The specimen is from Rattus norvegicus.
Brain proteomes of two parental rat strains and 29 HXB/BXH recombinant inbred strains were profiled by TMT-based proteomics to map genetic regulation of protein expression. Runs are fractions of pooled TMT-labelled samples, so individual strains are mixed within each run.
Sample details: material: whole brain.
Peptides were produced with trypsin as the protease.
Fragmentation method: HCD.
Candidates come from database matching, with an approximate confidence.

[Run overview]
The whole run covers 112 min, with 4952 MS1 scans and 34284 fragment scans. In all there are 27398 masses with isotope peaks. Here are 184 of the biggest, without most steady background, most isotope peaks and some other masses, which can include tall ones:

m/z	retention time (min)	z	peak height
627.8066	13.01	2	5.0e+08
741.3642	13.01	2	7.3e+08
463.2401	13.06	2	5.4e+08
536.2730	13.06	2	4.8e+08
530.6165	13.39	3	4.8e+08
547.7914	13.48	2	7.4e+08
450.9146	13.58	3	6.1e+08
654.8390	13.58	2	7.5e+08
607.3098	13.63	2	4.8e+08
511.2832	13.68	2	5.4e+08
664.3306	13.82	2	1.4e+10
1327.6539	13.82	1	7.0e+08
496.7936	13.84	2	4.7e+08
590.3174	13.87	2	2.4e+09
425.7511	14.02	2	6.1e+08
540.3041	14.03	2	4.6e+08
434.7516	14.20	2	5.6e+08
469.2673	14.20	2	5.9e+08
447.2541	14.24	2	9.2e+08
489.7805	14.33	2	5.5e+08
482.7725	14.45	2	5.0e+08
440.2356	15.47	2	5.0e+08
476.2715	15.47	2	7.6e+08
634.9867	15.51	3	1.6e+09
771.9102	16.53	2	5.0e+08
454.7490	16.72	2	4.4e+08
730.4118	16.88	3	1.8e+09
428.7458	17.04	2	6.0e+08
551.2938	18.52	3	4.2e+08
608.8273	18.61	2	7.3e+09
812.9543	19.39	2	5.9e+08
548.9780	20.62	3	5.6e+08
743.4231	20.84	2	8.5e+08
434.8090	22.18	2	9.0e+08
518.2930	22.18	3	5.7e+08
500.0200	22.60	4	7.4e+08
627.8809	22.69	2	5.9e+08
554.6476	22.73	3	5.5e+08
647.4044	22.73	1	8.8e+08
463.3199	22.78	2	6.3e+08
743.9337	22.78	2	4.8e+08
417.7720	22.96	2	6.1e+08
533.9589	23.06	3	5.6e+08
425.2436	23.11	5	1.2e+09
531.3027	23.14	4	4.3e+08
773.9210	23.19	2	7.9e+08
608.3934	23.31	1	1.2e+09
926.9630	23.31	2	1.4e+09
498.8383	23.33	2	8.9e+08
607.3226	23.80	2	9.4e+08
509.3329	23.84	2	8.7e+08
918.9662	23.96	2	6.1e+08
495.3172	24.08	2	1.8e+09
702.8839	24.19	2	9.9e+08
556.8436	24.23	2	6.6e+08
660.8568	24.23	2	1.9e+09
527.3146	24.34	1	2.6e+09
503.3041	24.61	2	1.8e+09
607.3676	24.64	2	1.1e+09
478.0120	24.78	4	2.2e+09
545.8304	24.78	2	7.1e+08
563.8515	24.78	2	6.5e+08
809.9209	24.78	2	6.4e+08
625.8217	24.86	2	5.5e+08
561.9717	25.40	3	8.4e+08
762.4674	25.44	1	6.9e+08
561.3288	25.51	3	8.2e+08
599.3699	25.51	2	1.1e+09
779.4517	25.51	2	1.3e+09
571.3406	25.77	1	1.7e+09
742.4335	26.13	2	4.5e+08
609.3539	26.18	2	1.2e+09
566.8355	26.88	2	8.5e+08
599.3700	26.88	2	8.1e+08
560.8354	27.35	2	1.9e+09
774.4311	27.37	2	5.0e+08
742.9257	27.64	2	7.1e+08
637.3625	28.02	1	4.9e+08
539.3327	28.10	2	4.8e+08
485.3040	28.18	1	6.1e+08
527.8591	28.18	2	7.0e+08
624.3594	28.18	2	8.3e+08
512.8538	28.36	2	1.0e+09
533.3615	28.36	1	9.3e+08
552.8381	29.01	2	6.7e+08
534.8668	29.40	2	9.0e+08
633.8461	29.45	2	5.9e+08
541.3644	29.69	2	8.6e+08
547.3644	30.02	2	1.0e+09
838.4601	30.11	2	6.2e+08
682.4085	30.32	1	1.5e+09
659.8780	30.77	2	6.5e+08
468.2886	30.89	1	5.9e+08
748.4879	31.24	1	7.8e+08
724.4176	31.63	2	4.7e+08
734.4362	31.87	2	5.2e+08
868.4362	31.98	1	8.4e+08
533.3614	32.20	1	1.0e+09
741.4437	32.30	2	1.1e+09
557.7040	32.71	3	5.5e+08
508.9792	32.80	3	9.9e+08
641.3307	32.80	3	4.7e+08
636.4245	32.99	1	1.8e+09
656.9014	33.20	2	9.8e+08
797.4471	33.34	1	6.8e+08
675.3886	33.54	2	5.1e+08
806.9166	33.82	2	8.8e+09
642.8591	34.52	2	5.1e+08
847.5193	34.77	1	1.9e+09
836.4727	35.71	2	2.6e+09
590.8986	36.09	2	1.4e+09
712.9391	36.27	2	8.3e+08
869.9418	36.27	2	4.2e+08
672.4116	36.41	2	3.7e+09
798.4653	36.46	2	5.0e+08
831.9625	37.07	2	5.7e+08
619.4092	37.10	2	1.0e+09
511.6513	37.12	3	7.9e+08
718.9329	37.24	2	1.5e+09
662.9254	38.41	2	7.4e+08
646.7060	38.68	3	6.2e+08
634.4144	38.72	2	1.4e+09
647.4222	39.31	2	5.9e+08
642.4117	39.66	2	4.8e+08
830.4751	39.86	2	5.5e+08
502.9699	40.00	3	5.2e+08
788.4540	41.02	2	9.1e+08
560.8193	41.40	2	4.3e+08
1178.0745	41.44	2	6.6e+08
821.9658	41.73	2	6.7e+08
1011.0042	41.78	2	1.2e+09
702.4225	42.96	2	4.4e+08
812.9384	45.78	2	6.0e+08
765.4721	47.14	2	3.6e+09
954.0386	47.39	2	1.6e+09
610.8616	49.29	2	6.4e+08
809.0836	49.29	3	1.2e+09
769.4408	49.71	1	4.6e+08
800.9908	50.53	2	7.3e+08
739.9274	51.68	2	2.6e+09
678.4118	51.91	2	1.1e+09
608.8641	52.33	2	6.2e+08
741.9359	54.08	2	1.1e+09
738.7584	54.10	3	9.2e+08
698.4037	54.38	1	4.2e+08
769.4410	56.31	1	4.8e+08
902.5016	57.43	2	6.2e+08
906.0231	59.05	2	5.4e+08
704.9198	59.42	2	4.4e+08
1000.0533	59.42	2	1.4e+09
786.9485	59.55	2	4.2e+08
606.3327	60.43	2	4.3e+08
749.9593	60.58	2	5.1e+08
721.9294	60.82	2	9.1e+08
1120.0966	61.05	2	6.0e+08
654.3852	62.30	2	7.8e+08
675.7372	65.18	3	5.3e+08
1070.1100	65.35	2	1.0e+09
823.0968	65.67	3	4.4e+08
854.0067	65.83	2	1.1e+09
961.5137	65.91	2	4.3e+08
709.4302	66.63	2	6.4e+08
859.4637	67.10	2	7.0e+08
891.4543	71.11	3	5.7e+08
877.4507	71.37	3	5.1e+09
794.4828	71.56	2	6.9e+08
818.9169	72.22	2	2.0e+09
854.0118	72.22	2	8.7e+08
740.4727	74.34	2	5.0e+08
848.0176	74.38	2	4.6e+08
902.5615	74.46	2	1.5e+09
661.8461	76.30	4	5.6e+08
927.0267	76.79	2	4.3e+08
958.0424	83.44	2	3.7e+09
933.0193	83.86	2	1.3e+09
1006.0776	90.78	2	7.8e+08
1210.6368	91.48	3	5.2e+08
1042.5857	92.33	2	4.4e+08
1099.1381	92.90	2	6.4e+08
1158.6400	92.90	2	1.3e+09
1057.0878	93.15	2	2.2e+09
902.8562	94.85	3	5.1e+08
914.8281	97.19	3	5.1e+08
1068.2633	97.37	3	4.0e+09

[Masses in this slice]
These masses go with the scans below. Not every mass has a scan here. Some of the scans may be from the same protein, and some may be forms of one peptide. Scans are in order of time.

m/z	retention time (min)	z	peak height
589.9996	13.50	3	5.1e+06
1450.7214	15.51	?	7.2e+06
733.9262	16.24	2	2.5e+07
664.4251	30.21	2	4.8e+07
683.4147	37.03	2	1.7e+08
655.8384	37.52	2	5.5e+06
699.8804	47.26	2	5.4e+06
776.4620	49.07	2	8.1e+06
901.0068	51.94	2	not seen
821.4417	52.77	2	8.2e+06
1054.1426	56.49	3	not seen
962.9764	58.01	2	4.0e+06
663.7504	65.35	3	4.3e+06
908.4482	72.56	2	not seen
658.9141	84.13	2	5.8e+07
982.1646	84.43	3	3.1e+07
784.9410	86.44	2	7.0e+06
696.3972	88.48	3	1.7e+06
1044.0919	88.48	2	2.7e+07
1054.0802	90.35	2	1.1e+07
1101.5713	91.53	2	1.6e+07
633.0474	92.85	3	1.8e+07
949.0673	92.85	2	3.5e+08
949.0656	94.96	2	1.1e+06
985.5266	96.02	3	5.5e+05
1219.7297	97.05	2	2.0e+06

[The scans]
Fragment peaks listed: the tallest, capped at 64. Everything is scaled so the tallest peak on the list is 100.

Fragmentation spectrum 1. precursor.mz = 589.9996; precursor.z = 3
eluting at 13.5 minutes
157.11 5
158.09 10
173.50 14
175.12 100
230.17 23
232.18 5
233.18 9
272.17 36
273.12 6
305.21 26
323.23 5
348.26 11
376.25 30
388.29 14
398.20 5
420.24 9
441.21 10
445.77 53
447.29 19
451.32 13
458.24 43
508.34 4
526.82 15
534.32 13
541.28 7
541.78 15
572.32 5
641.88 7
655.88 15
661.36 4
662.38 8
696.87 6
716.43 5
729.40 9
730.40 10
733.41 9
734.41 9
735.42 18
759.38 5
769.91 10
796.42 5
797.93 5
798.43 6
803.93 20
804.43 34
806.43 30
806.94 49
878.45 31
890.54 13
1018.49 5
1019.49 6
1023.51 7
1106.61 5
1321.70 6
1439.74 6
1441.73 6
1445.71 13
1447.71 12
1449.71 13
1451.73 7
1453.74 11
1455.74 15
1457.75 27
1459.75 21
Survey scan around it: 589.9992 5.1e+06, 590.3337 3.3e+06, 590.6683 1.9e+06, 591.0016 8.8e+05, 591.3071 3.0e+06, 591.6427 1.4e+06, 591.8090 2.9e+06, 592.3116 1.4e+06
Interpreted peaks:
mz,ion
157.11,y1-H2O
158.09,y1-NH3
175.12,y1
273.12,y2-NH3
305.21,intact tag
348.26,a1
376.25,b1
441.21,y4-NH3
445.77,y5^2+
447.29,b2
458.24,y4
534.32,b3
655.88,b7^2+
661.36,y9^2+
662.38,b4
696.87,y10^2+
716.43,int(DK[TMTpro]PA)
878.45,b6
890.54,y5
1106.61,y7
1321.70,y9
Proposed sequence: [TMTpro]-AASQTDK[TMTpro]PADR (prob. 0.99)
Protein: Ena/VASP-like protein (Evl, O08719)

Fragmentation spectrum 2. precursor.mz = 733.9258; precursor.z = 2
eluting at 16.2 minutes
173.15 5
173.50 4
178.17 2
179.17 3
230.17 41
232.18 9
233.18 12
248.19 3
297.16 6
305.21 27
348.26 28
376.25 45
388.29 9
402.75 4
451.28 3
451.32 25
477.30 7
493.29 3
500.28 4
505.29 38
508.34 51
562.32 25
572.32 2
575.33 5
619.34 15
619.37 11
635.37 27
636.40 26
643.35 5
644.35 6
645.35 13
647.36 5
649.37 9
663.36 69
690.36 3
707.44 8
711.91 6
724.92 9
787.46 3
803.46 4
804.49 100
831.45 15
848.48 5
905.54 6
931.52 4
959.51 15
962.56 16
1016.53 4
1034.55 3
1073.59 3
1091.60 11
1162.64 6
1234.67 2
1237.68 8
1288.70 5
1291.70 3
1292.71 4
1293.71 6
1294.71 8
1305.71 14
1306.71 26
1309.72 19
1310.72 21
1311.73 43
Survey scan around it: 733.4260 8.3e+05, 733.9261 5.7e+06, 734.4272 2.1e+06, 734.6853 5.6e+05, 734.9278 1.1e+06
Interpreted peaks:
mz,ion
297.16,int(PAQ)
305.21,intact tag
348.26,a1
376.25,b1
402.75,y5^2+
451.32,y1
477.30,a2
505.29,b2
508.34,y2
562.32,b3
619.37,y3-NH3
635.37,a4
636.40,y3
645.35,b4-H2O
663.36,b4
707.44,y4
724.92,prec-H2O^2+
787.46,y5-NH3
803.46,a6
804.49,y5
831.45,b6
905.54,y6
931.52,a7
959.51,b7
962.56,y7
1016.53,b8
1073.59,y8-H2O
1091.60,y8
Proposed sequence: [TMTpro]-AEGTPAQGK[TMTpro] (prob. 0.99)
Protein: Ribosome-binding protein 1 (Rrbp1, F1M853)

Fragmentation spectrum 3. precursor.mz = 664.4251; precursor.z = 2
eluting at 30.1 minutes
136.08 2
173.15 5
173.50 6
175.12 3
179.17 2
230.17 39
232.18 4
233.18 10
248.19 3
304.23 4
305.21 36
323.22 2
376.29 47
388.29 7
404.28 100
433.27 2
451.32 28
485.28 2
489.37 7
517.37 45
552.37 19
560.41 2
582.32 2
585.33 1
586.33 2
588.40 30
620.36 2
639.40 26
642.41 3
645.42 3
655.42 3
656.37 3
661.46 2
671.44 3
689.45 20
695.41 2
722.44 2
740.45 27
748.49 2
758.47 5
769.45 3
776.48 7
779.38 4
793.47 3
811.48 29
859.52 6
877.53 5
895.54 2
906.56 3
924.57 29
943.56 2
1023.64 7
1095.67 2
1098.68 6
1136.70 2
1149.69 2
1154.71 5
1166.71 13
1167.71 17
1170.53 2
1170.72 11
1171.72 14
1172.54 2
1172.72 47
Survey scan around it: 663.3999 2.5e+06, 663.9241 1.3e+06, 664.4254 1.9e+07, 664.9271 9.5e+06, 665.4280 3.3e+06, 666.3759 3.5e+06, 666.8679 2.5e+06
Interpreted peaks:
mz,ion
305.21,intact tag
376.29,a1
404.28,b1
451.32,y1
489.37,a2
517.37,b2
552.37,y2
560.41,a3
588.40,b3
639.40,y3
655.42,prec-H2O^2+
661.46,a4
671.44,b4-H2O
689.45,b4
722.44,y4-H2O
740.45,y4
748.49,a5
758.47,b5-H2O
776.48,b5
793.47,y5-H2O
811.48,y5
859.52,b6-H2O
877.53,b6
906.56,y6-H2O
924.57,y6
Proposed sequence: [TMTpro]-VLATSTK[TMTpro] (prob. 0.80); else [TMTpro]-VIATSTK[TMTpro] (prob. 0.20)
Mass alone cannot separate the I and L versions.
Protein: Phosphatidylinositol 3-kinase catalytic subunit type 3 (Pik3c3, O88763) (or a close relative)

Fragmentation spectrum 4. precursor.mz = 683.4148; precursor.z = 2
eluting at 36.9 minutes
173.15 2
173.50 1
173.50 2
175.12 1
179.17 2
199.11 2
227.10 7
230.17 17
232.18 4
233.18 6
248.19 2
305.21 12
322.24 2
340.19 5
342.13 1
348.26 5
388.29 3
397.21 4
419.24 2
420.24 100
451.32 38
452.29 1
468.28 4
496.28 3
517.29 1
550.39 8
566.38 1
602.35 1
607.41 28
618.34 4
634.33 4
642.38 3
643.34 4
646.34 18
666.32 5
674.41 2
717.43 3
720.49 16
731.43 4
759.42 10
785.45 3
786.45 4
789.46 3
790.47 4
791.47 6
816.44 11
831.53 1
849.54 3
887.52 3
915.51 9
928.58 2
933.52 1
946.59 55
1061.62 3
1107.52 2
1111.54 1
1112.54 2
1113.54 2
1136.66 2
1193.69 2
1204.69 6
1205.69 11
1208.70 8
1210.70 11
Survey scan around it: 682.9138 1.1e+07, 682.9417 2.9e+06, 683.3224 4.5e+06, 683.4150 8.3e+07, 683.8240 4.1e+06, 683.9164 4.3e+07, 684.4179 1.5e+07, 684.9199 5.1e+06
Interpreted peaks:
mz,ion
199.11,int(PE-CO)
227.10,int(PE)
305.21,intact tag
340.19,int(PEL)
397.21,int(PELG)
420.24,b1
451.32,y1
496.28,int(PELGV)
517.29,b2
550.39,y2
607.41,y3
618.34,a3
646.34,b3
674.41,prec-H2O^2+
720.49,y4
731.43,a4
759.42,b4
816.44,b5
831.53,y5-H2O
849.54,y5
887.52,a6
915.51,b6
928.58,y6-H2O
946.59,y6
Proposed sequence: [TMTpro]-DPELGVK[TMTpro] (prob. 0.99)
Protein: Elongation factor Tu, mitochondrial (Tufm, P85834)

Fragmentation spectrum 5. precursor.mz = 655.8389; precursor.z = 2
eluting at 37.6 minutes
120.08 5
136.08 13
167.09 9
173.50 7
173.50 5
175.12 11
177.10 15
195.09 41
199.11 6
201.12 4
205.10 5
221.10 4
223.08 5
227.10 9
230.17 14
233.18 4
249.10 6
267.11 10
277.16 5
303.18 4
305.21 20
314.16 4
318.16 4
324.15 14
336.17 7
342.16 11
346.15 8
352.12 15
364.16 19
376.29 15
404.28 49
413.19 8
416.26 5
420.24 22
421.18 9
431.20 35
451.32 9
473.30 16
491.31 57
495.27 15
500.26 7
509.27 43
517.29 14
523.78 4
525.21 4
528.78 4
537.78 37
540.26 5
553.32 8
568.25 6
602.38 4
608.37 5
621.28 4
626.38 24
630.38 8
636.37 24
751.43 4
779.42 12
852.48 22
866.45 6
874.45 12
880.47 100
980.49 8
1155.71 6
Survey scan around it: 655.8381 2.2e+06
Interpreted peaks:
mz,ion
120.08,imm F
136.08,imm Y
167.09,int(HG-CO)
177.10,int(GF-CO)
195.09,int(HG)
199.11,int(PE-CO)
205.10,int(GF)
227.10,int(PE)
249.10,int(EH-H2O)
267.11,int(EH)
305.21,intact tag
342.16,int(HGF)
346.15,int(PEH-H2O)
364.16,int(PEH)
376.29,a1
404.28,b1
413.19,y4-H2O
421.18,int(PEHG)
431.20,y4
473.30,b2-H2O
491.31,b2
500.26,b6-H2O^2+
509.27,b6^2+
528.78,b7-H2O^2+
537.78,b7^2+
568.25,int(PEHGF)
626.38,a3
636.37,b3-H2O
751.43,b4
852.48,a5
880.47,b5
Proposed sequence: [TMTpro]-VSYPEHGFA (prob. 0.98)
Protein: Type 2 phosphatidylinositol 4,5-bisphosphate 4-phosphatase (Pip4p2, Q4V888)
Probably mixed in: [TMTpro]-DPIEDINSPEHIQR (3+, m/z 656.34): y1 175.12, y2 303.18, y3 416.26, b2 517.29, y4 553.32, b3 630.38, y6 779.42, y7 866.45, b5 874.45, y8 980.49

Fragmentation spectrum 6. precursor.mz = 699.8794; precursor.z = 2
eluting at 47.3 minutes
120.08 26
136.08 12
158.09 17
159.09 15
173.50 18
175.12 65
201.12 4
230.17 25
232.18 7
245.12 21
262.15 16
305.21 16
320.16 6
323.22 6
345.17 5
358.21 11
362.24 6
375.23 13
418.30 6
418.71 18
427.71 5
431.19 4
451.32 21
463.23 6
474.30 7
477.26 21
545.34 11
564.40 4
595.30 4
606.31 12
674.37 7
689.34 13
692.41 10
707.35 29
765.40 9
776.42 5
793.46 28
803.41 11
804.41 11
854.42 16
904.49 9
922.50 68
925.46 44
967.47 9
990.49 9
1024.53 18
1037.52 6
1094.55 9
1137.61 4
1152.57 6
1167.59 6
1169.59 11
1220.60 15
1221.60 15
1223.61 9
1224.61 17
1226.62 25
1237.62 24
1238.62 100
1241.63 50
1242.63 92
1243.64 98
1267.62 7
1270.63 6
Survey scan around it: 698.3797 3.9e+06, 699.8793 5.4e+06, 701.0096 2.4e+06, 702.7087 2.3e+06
Interpreted peaks:
mz,ion
120.08,imm F
158.09,y1-NH3
175.12,y1
245.12,y2-NH3
262.15,y2
305.21,intact tag
320.16,int(TFA)
358.21,y3-NH3
362.24,b1
375.23,y3
474.30,y4
477.26,b2
545.34,y5
606.31,b3
689.34,b4-H2O
692.41,y6
707.35,b4
793.46,y7
854.42,b5
904.49,y8-H2O
922.50,y8
925.46,b6
1024.53,b7
1037.52,y9
1137.61,b8
Proposed sequence: [TMTpro]-GDETFAVLSR (prob. 0.99)
Protein: Protein polybromo-1 (rCG_42310, A6KG07)

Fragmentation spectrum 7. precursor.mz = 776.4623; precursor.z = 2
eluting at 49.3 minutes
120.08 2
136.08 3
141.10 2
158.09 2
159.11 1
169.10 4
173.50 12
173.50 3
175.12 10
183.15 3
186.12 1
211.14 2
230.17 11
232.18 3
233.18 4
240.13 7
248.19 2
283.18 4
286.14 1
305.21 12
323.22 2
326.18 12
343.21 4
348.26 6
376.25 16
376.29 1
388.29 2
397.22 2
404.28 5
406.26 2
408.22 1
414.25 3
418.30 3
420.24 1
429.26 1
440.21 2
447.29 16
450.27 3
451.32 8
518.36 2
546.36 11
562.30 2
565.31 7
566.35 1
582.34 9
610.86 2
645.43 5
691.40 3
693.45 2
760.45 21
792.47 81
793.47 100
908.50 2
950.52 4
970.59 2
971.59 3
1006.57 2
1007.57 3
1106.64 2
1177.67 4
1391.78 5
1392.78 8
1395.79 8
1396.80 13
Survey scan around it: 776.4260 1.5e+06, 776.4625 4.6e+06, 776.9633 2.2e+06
Interpreted peaks:
mz,ion
141.10,int(PA-CO)
158.09,y1-NH3
169.10,int(PA)
175.12,y1
183.15,int(PI-CO)
211.14,int(PI)
240.13,int(PAA)
305.21,intact tag
326.18,y3-NH3
343.21,y3
348.26,a1
376.25,b1
397.22,y4-NH3
408.22,int(PAAPA)
414.25,y4
447.29,b2
450.27,int(PIPAA)
518.36,a3
546.36,b3
565.31,y6-NH3
582.34,y6
645.43,b4
760.45,b5
792.47,y8
970.59,b7
971.59,b7 13C
1006.57,y10
Proposed sequence: [TMTpro]-AAVVDPIPAAPAR (prob. 0.99)
Protein: Alpha-tubulin N-acetyltransferase 1 (Atat1, Q6MG11)

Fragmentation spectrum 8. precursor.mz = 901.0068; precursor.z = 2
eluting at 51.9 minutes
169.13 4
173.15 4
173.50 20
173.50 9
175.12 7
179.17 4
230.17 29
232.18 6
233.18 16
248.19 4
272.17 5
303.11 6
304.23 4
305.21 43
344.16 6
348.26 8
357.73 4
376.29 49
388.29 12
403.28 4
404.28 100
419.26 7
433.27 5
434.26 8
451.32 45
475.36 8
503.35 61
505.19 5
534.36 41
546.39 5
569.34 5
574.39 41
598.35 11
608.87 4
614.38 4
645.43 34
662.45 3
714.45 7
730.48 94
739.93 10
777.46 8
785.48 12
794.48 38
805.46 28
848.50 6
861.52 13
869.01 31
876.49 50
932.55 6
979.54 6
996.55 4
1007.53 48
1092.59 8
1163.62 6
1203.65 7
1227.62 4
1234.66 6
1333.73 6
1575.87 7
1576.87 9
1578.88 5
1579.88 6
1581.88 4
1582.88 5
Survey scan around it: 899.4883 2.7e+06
Interpreted peaks:
mz,ion
303.11,int(AAC[Carbamidomethyl])
305.21,intact tag
344.16,int(PVM[Oxidation])
376.29,a1
404.28,b1
451.32,y1
475.36,a2
503.35,b2
534.36,y2-CH4SO
546.39,a3
574.39,b3
598.35,y2
645.43,b4
730.48,y4-CH4SO
777.46,a5
794.48,y4
805.46,b5
848.50,a6
861.52,y5-CH4SO
869.01,prec-CH4SO^2+
876.49,b6
932.55,y6-CH4SO
979.54,a7
996.55,y6
1007.53,b7
1092.59,y7-CH4SO
1163.62,y8-CH4SO
1203.65,b9
1227.62,y8
1234.66,y9-CH4SO
1333.73,y10-CH4SO
Proposed sequence: [TMTpro]-VVAAC[Carbamidomethyl]AMPVM[Oxidation]K[TMTpro] (prob. 0.99)
Protein: NADH-ubiquinone oxidoreductase 75 kDa subunit, mitochondrial (Ndufs1, Q66HF1)

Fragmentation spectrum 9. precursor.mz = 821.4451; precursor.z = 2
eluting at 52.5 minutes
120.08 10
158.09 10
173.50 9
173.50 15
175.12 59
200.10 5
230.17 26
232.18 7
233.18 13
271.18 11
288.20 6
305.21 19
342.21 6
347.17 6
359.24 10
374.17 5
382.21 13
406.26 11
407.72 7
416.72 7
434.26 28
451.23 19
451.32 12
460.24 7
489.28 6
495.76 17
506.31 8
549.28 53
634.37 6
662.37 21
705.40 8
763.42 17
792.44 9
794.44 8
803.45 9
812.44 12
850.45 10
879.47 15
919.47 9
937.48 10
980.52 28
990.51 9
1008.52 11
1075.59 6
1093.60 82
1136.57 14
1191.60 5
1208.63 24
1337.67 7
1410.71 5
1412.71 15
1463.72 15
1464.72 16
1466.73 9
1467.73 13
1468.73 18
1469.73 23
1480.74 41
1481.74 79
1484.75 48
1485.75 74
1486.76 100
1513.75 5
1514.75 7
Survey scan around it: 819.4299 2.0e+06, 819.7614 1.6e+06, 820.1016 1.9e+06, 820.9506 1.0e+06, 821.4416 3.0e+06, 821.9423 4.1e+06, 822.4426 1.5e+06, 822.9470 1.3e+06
Interpreted peaks:
mz,ion
120.08,imm F
158.09,y1-NH3
175.12,y1
200.10,int(AQ)
271.18,y2-NH3
288.20,y2
305.21,intact tag
342.21,y3-NH3
347.17,int(AQF)
359.24,y3
374.17,int(SSAQ)
406.26,a1
434.26,b1
489.28,y4-NH3
506.31,y4
549.28,b2
634.37,y5
662.37,b3
705.40,y6
763.42,b4
792.44,y7
812.44,prec-H2O^2+
850.45,b5
879.47,y8
919.47,b6-H2O
937.48,b6
980.52,y9
990.51,b7-H2O
1008.52,b7
1075.59,y10-H2O
1093.60,y10
1136.57,b8
1191.60,y11-NH3
1208.63,y11
Proposed sequence: [TMTpro]-EDITSSAQFALR (prob. 0.99)
Protein: Zinc finger RNA-binding protein (Zfr, Q562A2)

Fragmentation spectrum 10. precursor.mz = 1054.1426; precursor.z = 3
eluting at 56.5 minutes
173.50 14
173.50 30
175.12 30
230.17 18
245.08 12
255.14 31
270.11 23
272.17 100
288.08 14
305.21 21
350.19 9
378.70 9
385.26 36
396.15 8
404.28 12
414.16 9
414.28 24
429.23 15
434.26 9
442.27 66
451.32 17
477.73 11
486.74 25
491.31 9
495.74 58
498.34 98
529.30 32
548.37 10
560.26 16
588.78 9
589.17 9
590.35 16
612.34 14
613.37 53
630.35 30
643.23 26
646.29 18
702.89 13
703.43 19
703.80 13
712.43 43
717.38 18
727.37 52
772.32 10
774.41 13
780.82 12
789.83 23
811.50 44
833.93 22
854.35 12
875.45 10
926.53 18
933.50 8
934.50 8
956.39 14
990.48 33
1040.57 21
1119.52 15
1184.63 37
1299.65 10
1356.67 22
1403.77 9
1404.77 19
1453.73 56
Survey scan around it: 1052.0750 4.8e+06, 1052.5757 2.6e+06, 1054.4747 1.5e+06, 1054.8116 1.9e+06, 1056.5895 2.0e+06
Interpreted peaks:
mz,ion
175.12,y1
245.08,int(DE)
255.14,y2-NH3
270.11,int(PGD)
272.17,y2
288.08,int(GDD)
305.21,intact tag
350.19,b4-H2O^2+
378.70,b5-H2O^2+
385.26,y3
414.16,int(PGDGS)
414.28,a1
429.23,b6-H2O^2+
442.27,b1
486.74,b7-H2O^2+
495.74,b7^2+
498.34,y4
529.30,b2
560.26,b8^2+
588.78,b9^2+
612.34,b3-H2O
613.37,y5
630.35,b3
646.29,b10^2+
703.80,b11^2+
712.43,y6
717.38,b4
727.37,y14^2+
774.41,b5
780.82,b13-H2O^2+
789.83,b13^2+
811.50,y7
854.35,b14^2+
875.45,b6
926.53,y8
990.48,b7
1040.57,y9
1119.52,b8
1184.63,y11
1299.65,y12
1356.67,y13
1453.73,y14
Proposed sequence: [TMTpro]-HSTSGTDEGDDGDEPGDGSNDVVDLLPR (prob. 0.99)
Protein: Cytoskeleton-associated protein 5 (Ckap5, A0A8I6ALB1)

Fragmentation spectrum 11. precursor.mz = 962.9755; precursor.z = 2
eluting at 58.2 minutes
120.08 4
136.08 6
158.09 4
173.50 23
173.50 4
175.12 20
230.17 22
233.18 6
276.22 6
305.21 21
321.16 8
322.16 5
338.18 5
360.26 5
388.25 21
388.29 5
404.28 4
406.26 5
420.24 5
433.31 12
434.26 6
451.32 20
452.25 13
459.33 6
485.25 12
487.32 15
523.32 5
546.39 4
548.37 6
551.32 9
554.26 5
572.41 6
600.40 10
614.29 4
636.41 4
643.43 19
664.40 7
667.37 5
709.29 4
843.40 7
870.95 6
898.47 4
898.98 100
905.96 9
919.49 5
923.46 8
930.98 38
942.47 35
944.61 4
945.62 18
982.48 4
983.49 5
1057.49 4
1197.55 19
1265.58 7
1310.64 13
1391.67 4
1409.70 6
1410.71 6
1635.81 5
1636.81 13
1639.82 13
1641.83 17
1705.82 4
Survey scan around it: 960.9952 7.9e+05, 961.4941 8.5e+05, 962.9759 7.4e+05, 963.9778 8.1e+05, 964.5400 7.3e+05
Interpreted peaks:
mz,ion
120.08,imm F
136.08,imm Y
158.09,y1-NH3
175.12,y1
305.21,intact tag
321.16,y2-NH3
338.18,y2
452.25,b1
485.25,y3
487.32,b2-CH4SO
523.32,a2
551.32,b2
600.40,b3-CH4SO
614.29,y4
636.41,a3
664.40,b3
843.40,y7
919.49,b6-CH4SO
930.98,prec-CH4SO^2+
942.47,y8
983.49,b6
1057.49,y9
1197.55,y11-CH4SO
1310.64,y12-CH4SO
1409.70,y13-CH4SO
1410.71,y13-CH4SO 13C
Proposed sequence: [TMTpro]-M[Oxidation]VIGM[Oxidation]DVAASEFYR (prob. 0.99)
Protein: Gamma-enolase (Eno2, P07323)

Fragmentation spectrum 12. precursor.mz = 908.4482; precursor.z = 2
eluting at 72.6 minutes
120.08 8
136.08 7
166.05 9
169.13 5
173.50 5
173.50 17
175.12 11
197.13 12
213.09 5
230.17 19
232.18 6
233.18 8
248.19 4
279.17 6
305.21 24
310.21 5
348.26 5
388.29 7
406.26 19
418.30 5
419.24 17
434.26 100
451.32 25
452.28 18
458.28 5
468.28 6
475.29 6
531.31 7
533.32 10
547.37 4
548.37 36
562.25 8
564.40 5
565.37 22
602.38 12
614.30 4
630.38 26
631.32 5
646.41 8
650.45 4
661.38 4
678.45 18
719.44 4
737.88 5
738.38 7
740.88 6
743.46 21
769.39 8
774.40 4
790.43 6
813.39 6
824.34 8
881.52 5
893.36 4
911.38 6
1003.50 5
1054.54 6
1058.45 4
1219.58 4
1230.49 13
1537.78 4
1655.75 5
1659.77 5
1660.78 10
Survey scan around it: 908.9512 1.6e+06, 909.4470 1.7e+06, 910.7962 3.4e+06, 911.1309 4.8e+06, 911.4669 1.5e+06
Interpreted peaks:
mz,ion
136.08,imm Y
175.12,y1
305.21,intact tag
419.24,y3
468.28,b1
614.30,y5-NH3
631.32,y5
813.39,b4
1003.50,y8
1054.54,b6
1219.58,y10
Proposed sequence: [TMTpro]-YESELQMPDIMR (prob. 0.90)
Protein: N-alpha-acetyltransferase 30 (Naa30, D3ZWS6)

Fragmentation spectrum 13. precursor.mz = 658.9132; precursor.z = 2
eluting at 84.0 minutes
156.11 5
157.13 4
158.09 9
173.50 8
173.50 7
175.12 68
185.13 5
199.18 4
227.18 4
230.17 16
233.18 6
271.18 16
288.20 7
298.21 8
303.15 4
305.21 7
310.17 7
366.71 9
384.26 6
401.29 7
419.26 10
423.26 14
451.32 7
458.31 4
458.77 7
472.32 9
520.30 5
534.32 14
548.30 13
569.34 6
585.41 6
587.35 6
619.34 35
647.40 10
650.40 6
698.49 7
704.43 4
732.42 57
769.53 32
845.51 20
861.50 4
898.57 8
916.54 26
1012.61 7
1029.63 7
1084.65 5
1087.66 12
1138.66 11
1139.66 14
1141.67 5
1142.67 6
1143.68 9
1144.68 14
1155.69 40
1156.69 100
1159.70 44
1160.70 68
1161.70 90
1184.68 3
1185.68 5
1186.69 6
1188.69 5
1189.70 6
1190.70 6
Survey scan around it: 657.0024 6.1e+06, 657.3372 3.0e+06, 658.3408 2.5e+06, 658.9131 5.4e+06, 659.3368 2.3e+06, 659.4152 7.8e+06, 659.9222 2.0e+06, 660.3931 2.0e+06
Interpreted peaks:
mz,ion
158.09,y1-NH3
175.12,y1
271.18,y2-NH3
288.20,y2
298.21,int(ALI)
305.21,intact tag
384.26,y3-NH3
401.29,y3
419.26,b1
472.32,y4
520.30,a2
548.30,b2
585.41,y5
619.34,b3
650.40,prec-NH3^2+
698.49,y6
704.43,a4
732.42,b4
769.53,y7
845.51,b5
898.57,y8
916.54,b6
1029.63,b7
Proposed sequence: [TMTpro]-NEALIALLR (prob. 0.99)
Protein: Lymphocyte cytosolic protein 1 (Lcp1, A0A8I6G984)

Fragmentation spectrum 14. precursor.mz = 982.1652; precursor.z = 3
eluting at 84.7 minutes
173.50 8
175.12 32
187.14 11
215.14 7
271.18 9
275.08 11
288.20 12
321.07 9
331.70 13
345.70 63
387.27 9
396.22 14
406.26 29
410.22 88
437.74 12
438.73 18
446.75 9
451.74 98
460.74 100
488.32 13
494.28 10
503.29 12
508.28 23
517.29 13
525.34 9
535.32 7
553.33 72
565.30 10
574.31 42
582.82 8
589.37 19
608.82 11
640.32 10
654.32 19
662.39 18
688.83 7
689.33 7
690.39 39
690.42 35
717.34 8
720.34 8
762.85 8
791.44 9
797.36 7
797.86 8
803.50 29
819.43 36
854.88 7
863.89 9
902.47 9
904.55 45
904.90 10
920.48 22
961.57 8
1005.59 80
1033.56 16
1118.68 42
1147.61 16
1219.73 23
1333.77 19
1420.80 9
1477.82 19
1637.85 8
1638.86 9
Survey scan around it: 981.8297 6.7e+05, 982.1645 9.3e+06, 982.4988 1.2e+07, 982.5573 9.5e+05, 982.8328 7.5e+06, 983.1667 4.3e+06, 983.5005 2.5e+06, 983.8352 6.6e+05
Interpreted peaks:
mz,ion
175.12,y1
187.14,int(TL-CO)
215.14,int(TL)
271.18,y2-NH3
275.08,int(NC[Carbamidomethyl])
288.20,y2
321.07,int(C[Carbamidomethyl]C[Carbamidomethyl])
345.70,b3^2+
387.27,y3
406.26,b1
410.22,b4^2+
451.74,b5-H2O^2+
460.74,b5^2+
488.32,y4
508.28,b6-H2O^2+
517.29,b6^2+
525.34,a2
535.32,b2-H2O
553.33,b2
565.30,b7-H2O^2+
574.31,b7^2+
589.37,y5
654.32,b8^2+
662.39,a3
690.39,b3
690.42,y6
762.85,b10^2+
791.44,a4
797.36,b11-H2O^2+
797.86,b11-NH3^2+
803.50,y7
819.43,b4
854.88,b12-NH3^2+
902.47,b5-H2O
904.55,y8
904.90,b13-H2O^2+
920.48,b5
1005.59,y9
1033.56,b6
1118.68,y10
1147.61,b7
1219.73,y11
1333.77,y12
1420.80,y13
1477.82,y14
1637.85,y15
1638.86,y15 13C
Proposed sequence: [TMTpro]-TFHETLNC[Carbamidomethyl]C[Carbamidomethyl]GSNTLTTLTTTVLR (prob. 0.99)
Protein: 26 kDa cell surface protein TAPA-1 (rCG_47614, A6HYA2)

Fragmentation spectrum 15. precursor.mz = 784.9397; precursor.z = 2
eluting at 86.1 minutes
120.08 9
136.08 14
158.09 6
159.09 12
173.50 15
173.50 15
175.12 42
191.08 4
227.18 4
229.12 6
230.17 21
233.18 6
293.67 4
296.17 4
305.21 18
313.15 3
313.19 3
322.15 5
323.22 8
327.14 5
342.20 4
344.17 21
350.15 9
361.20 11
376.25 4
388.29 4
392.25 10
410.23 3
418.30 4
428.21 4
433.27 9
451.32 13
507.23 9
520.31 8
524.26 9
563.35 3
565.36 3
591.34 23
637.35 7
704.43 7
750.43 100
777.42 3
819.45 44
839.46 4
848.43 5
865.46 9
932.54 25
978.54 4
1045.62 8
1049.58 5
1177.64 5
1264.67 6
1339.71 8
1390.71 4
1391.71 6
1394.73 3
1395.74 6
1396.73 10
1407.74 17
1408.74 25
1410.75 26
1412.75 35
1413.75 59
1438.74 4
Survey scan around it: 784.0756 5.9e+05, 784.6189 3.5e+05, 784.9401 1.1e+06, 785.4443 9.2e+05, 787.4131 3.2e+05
Interpreted peaks:
mz,ion
136.08,imm Y
158.09,y1-NH3
159.09,imm W
175.12,y1
227.18,int(LL)
229.12,int(ID)
305.21,intact tag
313.19,int(QAI)
322.15,int(YW-CO)
342.20,int(IDL)
344.17,y2-NH3
350.15,int(YW)
361.20,y2
392.25,b1
428.21,int(QAID)
507.23,y3-NH3
520.31,b2
524.26,y3
563.35,a3
591.34,b3
637.35,y4
704.43,b4
750.43,y5
819.45,b5
848.43,y6-NH3
865.46,y6
932.54,b6
978.54,y7
1045.62,b7
1049.58,y8
1177.64,y9
Proposed sequence: [TMTpro]-SQAIDLLYWR (prob. 0.99)
Protein: Isoform RTN1-S of Reticulon-1 (Rtn1, Q64548-2)

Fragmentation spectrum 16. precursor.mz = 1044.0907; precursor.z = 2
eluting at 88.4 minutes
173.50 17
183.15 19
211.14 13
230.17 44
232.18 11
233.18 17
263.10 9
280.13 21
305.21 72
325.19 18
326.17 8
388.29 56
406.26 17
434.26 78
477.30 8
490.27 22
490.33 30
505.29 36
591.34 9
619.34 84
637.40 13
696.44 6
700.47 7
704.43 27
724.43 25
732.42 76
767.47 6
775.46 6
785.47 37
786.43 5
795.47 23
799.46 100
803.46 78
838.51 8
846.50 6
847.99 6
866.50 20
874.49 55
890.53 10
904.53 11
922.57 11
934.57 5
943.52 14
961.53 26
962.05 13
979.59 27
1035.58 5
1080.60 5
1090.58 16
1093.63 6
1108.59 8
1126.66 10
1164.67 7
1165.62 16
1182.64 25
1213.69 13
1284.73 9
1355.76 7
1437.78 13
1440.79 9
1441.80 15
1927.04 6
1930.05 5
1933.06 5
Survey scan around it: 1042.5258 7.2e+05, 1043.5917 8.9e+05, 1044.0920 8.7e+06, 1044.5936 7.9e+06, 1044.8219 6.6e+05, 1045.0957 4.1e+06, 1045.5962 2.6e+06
Interpreted peaks:
mz,ion
183.15,int(PI-CO)
211.14,int(PI)
263.10,y2-NH3
280.13,y2
305.21,intact tag
325.19,int(PIN)
406.26,a1
434.26,b1
477.30,a2
490.27,y4
490.33,int(GK[TMTpro])
505.29,b2
591.34,a3
619.34,b3
637.40,int(FGK[TMTpro])
700.47,int(GK[TMTpro]PI)
704.43,a4
724.43,int(SFGK[TMTpro])
732.42,b4
775.46,a5
786.43,b5-NH3
799.46,b10^2+
803.46,b5
846.50,a6
847.99,b11^2+
874.49,b6
904.53,b12^2+
922.57,y5
943.52,b7-H2O
961.53,b7
979.59,y6
1035.58,prec-NH3^2+
1080.60,a8
1090.58,b8-H2O
1108.59,b8
1126.66,y7
1165.62,b9
1213.69,y8
1284.73,y9
1355.76,y10
Proposed sequence: [TMTpro]-EANLAASFGK[TMTpro]PINF (prob. 0.99)
Protein: Dihydrolipoyl dehydrogenase, mitochondrial (Dld, Q6P6R2)

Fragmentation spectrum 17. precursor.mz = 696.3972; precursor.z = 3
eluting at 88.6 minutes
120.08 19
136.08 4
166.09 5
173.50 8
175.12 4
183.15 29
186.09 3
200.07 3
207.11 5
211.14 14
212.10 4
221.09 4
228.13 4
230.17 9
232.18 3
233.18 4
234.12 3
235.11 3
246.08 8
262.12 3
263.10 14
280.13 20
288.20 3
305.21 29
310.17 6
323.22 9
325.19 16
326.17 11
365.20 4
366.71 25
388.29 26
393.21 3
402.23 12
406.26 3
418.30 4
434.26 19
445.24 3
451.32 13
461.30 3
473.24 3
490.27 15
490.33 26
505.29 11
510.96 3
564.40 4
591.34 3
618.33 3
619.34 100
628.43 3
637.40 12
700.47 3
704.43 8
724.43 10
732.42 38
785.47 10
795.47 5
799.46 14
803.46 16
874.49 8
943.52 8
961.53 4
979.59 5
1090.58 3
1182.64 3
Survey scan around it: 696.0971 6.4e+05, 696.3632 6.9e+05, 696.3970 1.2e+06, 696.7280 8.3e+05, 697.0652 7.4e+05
Same neutral mass as scan 16, at another charge and at about the same time. The peaks in common include that scan's b4, b5, b6, b7, b10^2+, y2, y4 and y6.
Interpreted peaks:
mz,ion
120.08,imm F
166.09,y1
183.15,int(PI-CO)
186.09,int(AN)
207.11,int(SF-CO)
211.14,int(PI)
228.13,int(NL)
235.11,int(SF)
262.12,y2-H2O
263.10,y2-NH3
280.13,y2
305.21,intact tag
325.19,int(PIN)
393.21,y3
406.26,a1
434.26,b1
473.24,y4-NH3
490.27,y4
490.33,int(GK[TMTpro])
505.29,b2
591.34,a3
619.34,b3
637.40,int(FGK[TMTpro])
700.47,int(GK[TMTpro]PI)
704.43,a4
724.43,int(SFGK[TMTpro])
732.42,b4
799.46,b10^2+
803.46,b5
874.49,b6
943.52,b7-H2O
961.53,b7
979.59,y6
1090.58,b8-H2O
Proposed sequence: [TMTpro]-EANLAASFGK[TMTpro]PINF (prob. 0.99)
Protein: Dihydrolipoyl dehydrogenase, mitochondrial (Dld, Q6P6R2)

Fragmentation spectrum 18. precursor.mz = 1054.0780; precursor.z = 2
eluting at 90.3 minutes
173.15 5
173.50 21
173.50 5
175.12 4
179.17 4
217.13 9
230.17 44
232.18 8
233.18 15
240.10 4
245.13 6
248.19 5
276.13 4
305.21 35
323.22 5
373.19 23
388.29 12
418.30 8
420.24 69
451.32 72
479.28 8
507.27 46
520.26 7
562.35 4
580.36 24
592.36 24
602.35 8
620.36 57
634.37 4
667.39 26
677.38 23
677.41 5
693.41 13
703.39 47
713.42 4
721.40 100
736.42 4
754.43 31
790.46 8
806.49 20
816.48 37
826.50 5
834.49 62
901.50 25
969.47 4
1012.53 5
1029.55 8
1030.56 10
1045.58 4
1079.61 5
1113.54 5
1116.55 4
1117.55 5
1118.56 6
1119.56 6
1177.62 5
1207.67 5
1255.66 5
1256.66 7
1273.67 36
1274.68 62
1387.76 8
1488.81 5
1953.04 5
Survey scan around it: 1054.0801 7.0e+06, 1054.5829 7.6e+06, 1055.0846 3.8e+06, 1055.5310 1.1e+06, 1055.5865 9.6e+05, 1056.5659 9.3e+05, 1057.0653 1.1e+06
Interpreted peaks:
mz,ion
217.13,int(PF-CO)
245.13,int(PF)
276.13,int(FQ)
305.21,intact tag
373.19,int(PFQ)
420.24,b1
451.32,y1
479.28,a2
507.27,b2
520.26,int(PFQF)
562.35,y2-H2O
580.36,y2
592.36,a3
602.35,b3-H2O
620.36,b3
667.39,y3
693.41,a4
703.39,b4-H2O
721.40,b4
736.42,y4-H2O
754.43,y4
806.49,a5
816.48,b5-H2O
834.49,b5
901.50,y5
1012.53,y6-NH3
1029.55,y6
1030.56,y6 13C
1255.66,y8-H2O
1256.66,y8-H2O 13C
1273.67,y8
Proposed sequence: [TMTpro]-DSLTLPFQFSSEK[TMTpro] (prob. 0.99)
Protein: Elongator complex protein 5 (Elp5, Q6IUP3)

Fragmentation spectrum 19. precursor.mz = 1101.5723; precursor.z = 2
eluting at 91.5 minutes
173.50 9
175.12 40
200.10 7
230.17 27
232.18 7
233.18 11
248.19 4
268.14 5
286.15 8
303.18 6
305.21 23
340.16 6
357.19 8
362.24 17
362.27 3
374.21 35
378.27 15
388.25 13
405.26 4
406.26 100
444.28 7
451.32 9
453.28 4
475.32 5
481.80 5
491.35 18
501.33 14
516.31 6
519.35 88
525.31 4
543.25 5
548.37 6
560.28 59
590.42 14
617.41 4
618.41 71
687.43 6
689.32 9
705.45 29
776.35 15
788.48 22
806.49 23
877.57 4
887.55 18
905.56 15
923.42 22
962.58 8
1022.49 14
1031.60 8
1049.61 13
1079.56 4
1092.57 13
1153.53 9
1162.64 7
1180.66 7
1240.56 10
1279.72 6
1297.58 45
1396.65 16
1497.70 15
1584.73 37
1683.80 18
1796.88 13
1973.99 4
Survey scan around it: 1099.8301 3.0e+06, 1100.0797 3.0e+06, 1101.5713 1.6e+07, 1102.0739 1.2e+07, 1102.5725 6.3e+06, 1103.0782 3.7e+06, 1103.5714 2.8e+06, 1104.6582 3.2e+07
Interpreted peaks:
mz,ion
175.12,y1
200.10,int(AQ)
286.15,y2-NH3
303.18,y2
305.21,intact tag
357.19,y3-NH3
374.21,y3
378.27,a1
406.26,b1
491.35,a2
501.33,b2-H2O
519.35,b2
543.25,y5-NH3
560.28,y5
590.42,a3
618.41,b3
687.43,b4-H2O
689.32,y6
705.45,b4
776.35,y7
788.48,b5-H2O
806.49,b5
877.57,a6
887.55,b6-H2O
905.56,b6
923.42,y8
962.58,b7
1022.49,y9
1031.60,b8-H2O
1049.61,b8
1092.57,prec-H2O^2+
1153.53,y10
1162.64,b9-H2O
1180.66,b9
1240.56,y11
1279.72,b10
1297.58,y12
1396.65,y13
1497.70,y14
1584.73,y15
1683.80,y16
1796.88,y17
Proposed sequence: [TMTpro]-TLVSTVGSMVFSEGEAQR (prob. 0.99)
Protein: Ribosome-binding protein 1 (Rrbp1, F1M853)

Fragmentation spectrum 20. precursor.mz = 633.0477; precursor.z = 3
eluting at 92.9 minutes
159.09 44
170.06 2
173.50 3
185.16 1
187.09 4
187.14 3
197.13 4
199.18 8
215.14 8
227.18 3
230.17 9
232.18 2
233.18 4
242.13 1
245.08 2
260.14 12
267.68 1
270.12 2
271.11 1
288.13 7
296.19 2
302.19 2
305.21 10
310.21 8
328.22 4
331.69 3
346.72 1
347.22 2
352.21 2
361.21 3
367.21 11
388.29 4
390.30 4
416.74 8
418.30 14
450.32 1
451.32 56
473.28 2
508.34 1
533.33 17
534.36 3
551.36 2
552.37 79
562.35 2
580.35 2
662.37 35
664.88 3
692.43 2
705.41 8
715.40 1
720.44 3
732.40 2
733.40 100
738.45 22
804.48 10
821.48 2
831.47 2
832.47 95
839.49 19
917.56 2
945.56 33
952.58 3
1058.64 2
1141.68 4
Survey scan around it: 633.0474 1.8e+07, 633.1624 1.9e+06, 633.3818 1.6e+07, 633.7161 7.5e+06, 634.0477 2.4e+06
Interpreted peaks:
mz,ion
159.09,imm W
187.14,int(IT-CO)
197.13,int(IT-H2O)
199.18,int(LI-CO)
215.14,int(IT)
227.18,int(LI)
245.08,int(DE)
260.14,int(TW-CO)
267.68,y2-H2O^2+
270.12,int(TW-H2O)
288.13,int(TW)
305.21,intact tag
310.21,int(LIT-H2O)
328.22,int(LIT)
361.21,y3-NH3^2+
390.30,a1
418.30,b1
451.32,y1
533.33,b2
534.36,y2-H2O
552.37,y2
662.37,b3
705.41,a4
715.40,b4-H2O
720.44,y3-H2O
733.40,b4
738.45,y3
804.48,a5
821.48,y4-H2O
832.47,b5
839.49,y4
917.56,a6
945.56,b6
952.58,y5
1058.64,b7
1141.68,b8-H2O
Proposed sequence: [TMTpro]-IDEAVLITWTK[TMTpro] (prob. 0.99)
Protein: Hexokinase-1 (Hk1, P05708)

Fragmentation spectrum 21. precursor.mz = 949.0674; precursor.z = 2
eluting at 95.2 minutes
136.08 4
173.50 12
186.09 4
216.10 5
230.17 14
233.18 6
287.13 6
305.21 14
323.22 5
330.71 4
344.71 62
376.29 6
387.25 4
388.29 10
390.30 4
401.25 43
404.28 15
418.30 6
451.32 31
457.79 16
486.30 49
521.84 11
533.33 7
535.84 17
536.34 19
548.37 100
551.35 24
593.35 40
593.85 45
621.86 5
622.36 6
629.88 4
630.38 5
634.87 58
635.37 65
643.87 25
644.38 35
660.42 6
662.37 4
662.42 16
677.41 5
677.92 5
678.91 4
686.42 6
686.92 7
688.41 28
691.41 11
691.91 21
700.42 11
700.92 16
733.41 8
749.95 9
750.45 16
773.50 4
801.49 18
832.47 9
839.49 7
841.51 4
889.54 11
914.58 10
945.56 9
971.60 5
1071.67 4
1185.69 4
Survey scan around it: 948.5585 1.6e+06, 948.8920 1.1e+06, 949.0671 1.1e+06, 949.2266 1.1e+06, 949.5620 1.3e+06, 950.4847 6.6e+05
Same neutral mass as scan 20, in a different charge state, but 2 min later. The peaks in common include that scan's b1, b2, b3, b4, b5, b6, y1 and y4.
Interpreted peaks:
mz,ion
305.21,intact tag
390.30,a1
418.30,b1
451.32,y1
533.33,b2
662.37,b3
733.41,b4
832.47,b5
839.49,y4
945.56,b6
Proposed sequence: [TMTpro]-IDEAVLITWTK[TMTpro] (prob. 0.90)
Protein: Hexokinase-1 (Hk1, P05708)
Probably mixed in: [TMTpro]-VFHLLGVDTLVVTNAAGGLNPK[TMTpro] (3+, m/z 948.56): y2 548.37, b2 551.35, y3 662.42, b3 688.41, b4 801.49, y6 889.54, b5 914.58, b6 971.60, b8 1185.69

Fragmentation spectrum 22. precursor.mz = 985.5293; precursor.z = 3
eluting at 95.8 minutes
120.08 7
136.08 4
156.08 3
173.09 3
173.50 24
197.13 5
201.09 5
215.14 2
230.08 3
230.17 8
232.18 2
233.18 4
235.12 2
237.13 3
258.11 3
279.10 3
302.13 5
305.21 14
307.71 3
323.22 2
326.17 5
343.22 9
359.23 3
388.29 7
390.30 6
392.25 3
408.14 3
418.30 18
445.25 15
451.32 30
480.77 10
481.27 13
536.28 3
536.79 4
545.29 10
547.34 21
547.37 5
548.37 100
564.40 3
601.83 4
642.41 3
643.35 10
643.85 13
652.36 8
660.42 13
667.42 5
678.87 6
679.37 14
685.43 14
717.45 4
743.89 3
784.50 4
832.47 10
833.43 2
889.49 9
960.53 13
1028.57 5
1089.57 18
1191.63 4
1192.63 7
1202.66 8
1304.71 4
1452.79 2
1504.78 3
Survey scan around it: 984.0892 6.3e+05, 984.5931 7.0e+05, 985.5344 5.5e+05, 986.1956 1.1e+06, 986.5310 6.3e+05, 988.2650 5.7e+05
Interpreted peaks:
mz,ion
120.08,imm F
136.08,imm Y
173.09,int(TA)
197.13,int(LT-H2O)
201.09,int(AE)
215.14,int(LT)
230.08,int(GDG)
235.12,int(HP)
237.13,int(VH)
258.11,int(GAE)
279.10,int(YD)
302.13,int(TAE)
305.21,intact tag
343.22,y3^2+
390.30,a1
408.14,int(YDE)
418.30,b1
451.32,y1
547.34,b2
548.37,y2
642.41,b3-H2O
643.85,y8-H2O^2+
660.42,b3
667.42,y3-H2O
685.43,y3
717.45,b4
784.50,y4
832.47,b5
889.49,b6
960.53,b7
1028.57,y6
1089.57,b8
1191.63,y7
1202.66,b9
1304.71,y8
Proposed sequence: [TMTpro]-IEIGDGAELTAEFLYDEVHPK[TMTpro] (prob. 0.99)
Protein: Protein tyrosine kinase 9-like (A6-related protein) (Predicted), isoform CRA_a (Ptk9l_predicted, A6I2Q0)

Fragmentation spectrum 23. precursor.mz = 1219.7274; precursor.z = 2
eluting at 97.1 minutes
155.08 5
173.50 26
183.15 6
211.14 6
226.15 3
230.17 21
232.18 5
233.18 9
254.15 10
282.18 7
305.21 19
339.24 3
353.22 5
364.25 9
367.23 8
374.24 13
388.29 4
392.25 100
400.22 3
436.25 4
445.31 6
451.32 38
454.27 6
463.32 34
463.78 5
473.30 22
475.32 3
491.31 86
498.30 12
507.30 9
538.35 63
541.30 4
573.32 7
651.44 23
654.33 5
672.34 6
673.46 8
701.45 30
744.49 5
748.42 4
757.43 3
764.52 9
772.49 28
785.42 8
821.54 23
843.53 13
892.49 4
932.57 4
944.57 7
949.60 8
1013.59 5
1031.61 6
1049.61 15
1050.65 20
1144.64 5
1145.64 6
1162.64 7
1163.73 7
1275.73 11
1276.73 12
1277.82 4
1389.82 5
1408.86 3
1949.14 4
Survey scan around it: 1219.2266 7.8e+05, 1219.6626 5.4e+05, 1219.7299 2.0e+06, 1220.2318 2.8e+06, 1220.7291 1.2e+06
Interpreted peaks:
mz,ion
183.15,int(PL-CO)
211.14,int(PL)
282.18,int(PLA)
305.21,intact tag
353.22,int(PLAA)
364.25,a1
392.25,b1
400.22,int(ITQG)
451.32,y1
454.27,int(PLAAT)
463.32,a2
473.30,b2-H2O
491.31,b2
538.35,y2
541.30,int(PLAATS)
651.44,y3
673.46,a4
701.45,b4
744.49,a5
764.52,y4
772.49,b5
821.54,y5
843.53,b6
932.57,y6-NH3
944.57,b7
949.60,y6
1013.59,b8-H2O
1031.61,b8
1050.65,y7
1144.64,b9-H2O
1145.64,b9-H2O 13C
1162.64,b9
1163.73,y8
1275.73,b10
1276.73,b10 13C
Proposed sequence: [TMTpro]-SVPLAATSMLITQGLISK[TMTpro] (prob. 0.99)
Protein: OCIA domain-containing protein 1 (Ociad1, Q5XIG4)

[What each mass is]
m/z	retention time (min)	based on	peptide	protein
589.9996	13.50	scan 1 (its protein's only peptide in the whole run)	[TMTpro]-AASQTDK[TMTpro]PADR	Evl (rests on one peptide)
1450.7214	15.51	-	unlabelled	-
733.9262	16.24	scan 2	[TMTpro]-AEGTPAQGK[TMTpro]	Rrbp1
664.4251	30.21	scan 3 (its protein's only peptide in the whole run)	[TMTpro]-VLATSTK[TMTpro] (I or L uncertain)	Pik3c3 (or a close relative) (rests on one peptide)
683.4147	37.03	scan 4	[TMTpro]-DPELGVK[TMTpro]	Tufm
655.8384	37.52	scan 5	[TMTpro]-VSYPEHGFA	Pip4p2
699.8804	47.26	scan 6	[TMTpro]-GDETFAVLSR	Protein polybromo-1 (A6KG07)
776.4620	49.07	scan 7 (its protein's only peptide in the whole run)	[TMTpro]-AAVVDPIPAAPAR	Atat1 (rests on one peptide)
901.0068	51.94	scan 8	[TMTpro]-VVAAC[Carbamidomethyl]AMPVM[Oxidation]K[TMTpro]	Ndufs1
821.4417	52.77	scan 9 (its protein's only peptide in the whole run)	[TMTpro]-EDITSSAQFALR	Zfr (rests on one peptide)
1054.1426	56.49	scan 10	[TMTpro]-HSTSGTDEGDDGDEPGDGSNDVVDLLPR	Ckap5
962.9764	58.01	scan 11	[TMTpro]-M[Oxidation]VIGM[Oxidation]DVAASEFYR	Eno2
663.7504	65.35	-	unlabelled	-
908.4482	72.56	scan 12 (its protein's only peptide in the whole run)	[TMTpro]-YESELQMPDIMR	Naa30 (rests on one peptide)
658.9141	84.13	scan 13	[TMTpro]-NEALIALLR	Lcp1
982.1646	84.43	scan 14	[TMTpro]-TFHETLNC[Carbamidomethyl]C[Carbamidomethyl]GSNTLTTLTTTVLR	26 kDa cell surface protein TAPA-1 (A6HYA2)
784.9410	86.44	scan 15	[TMTpro]-SQAIDLLYWR	Rtn1
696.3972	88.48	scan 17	[TMTpro]-EANLAASFGK[TMTpro]PINF	Dld
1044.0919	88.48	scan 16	[TMTpro]-EANLAASFGK[TMTpro]PINF	Dld
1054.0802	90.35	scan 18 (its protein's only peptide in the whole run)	[TMTpro]-DSLTLPFQFSSEK[TMTpro]	Elp5 (rests on one peptide)
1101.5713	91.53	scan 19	[TMTpro]-TLVSTVGSMVFSEGEAQR	Rrbp1
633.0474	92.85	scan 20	[TMTpro]-IDEAVLITWTK[TMTpro]	Hk1
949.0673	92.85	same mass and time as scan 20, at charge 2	[TMTpro]-IDEAVLITWTK[TMTpro]	Hk1
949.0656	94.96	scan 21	[TMTpro]-IDEAVLITWTK[TMTpro]	Hk1
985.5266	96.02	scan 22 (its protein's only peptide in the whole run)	[TMTpro]-IEIGDGAELTAEFLYDEVHPK[TMTpro]	Protein tyrosine kinase 9-like (A6-related protein) (Predicted), isoform CRA_a (A6I2Q0) (rests on one peptide)
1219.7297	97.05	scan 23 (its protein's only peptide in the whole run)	[TMTpro]-SVPLAATSMLITQGLISK[TMTpro]	Ociad1 (rests on one peptide)

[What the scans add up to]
- Scans 2 and 19: 2 peptides of Ribosome-binding protein 1 (Rrbp1, F1M853). These scans cover residues 532-540 and 702-719 of its 1453 residues.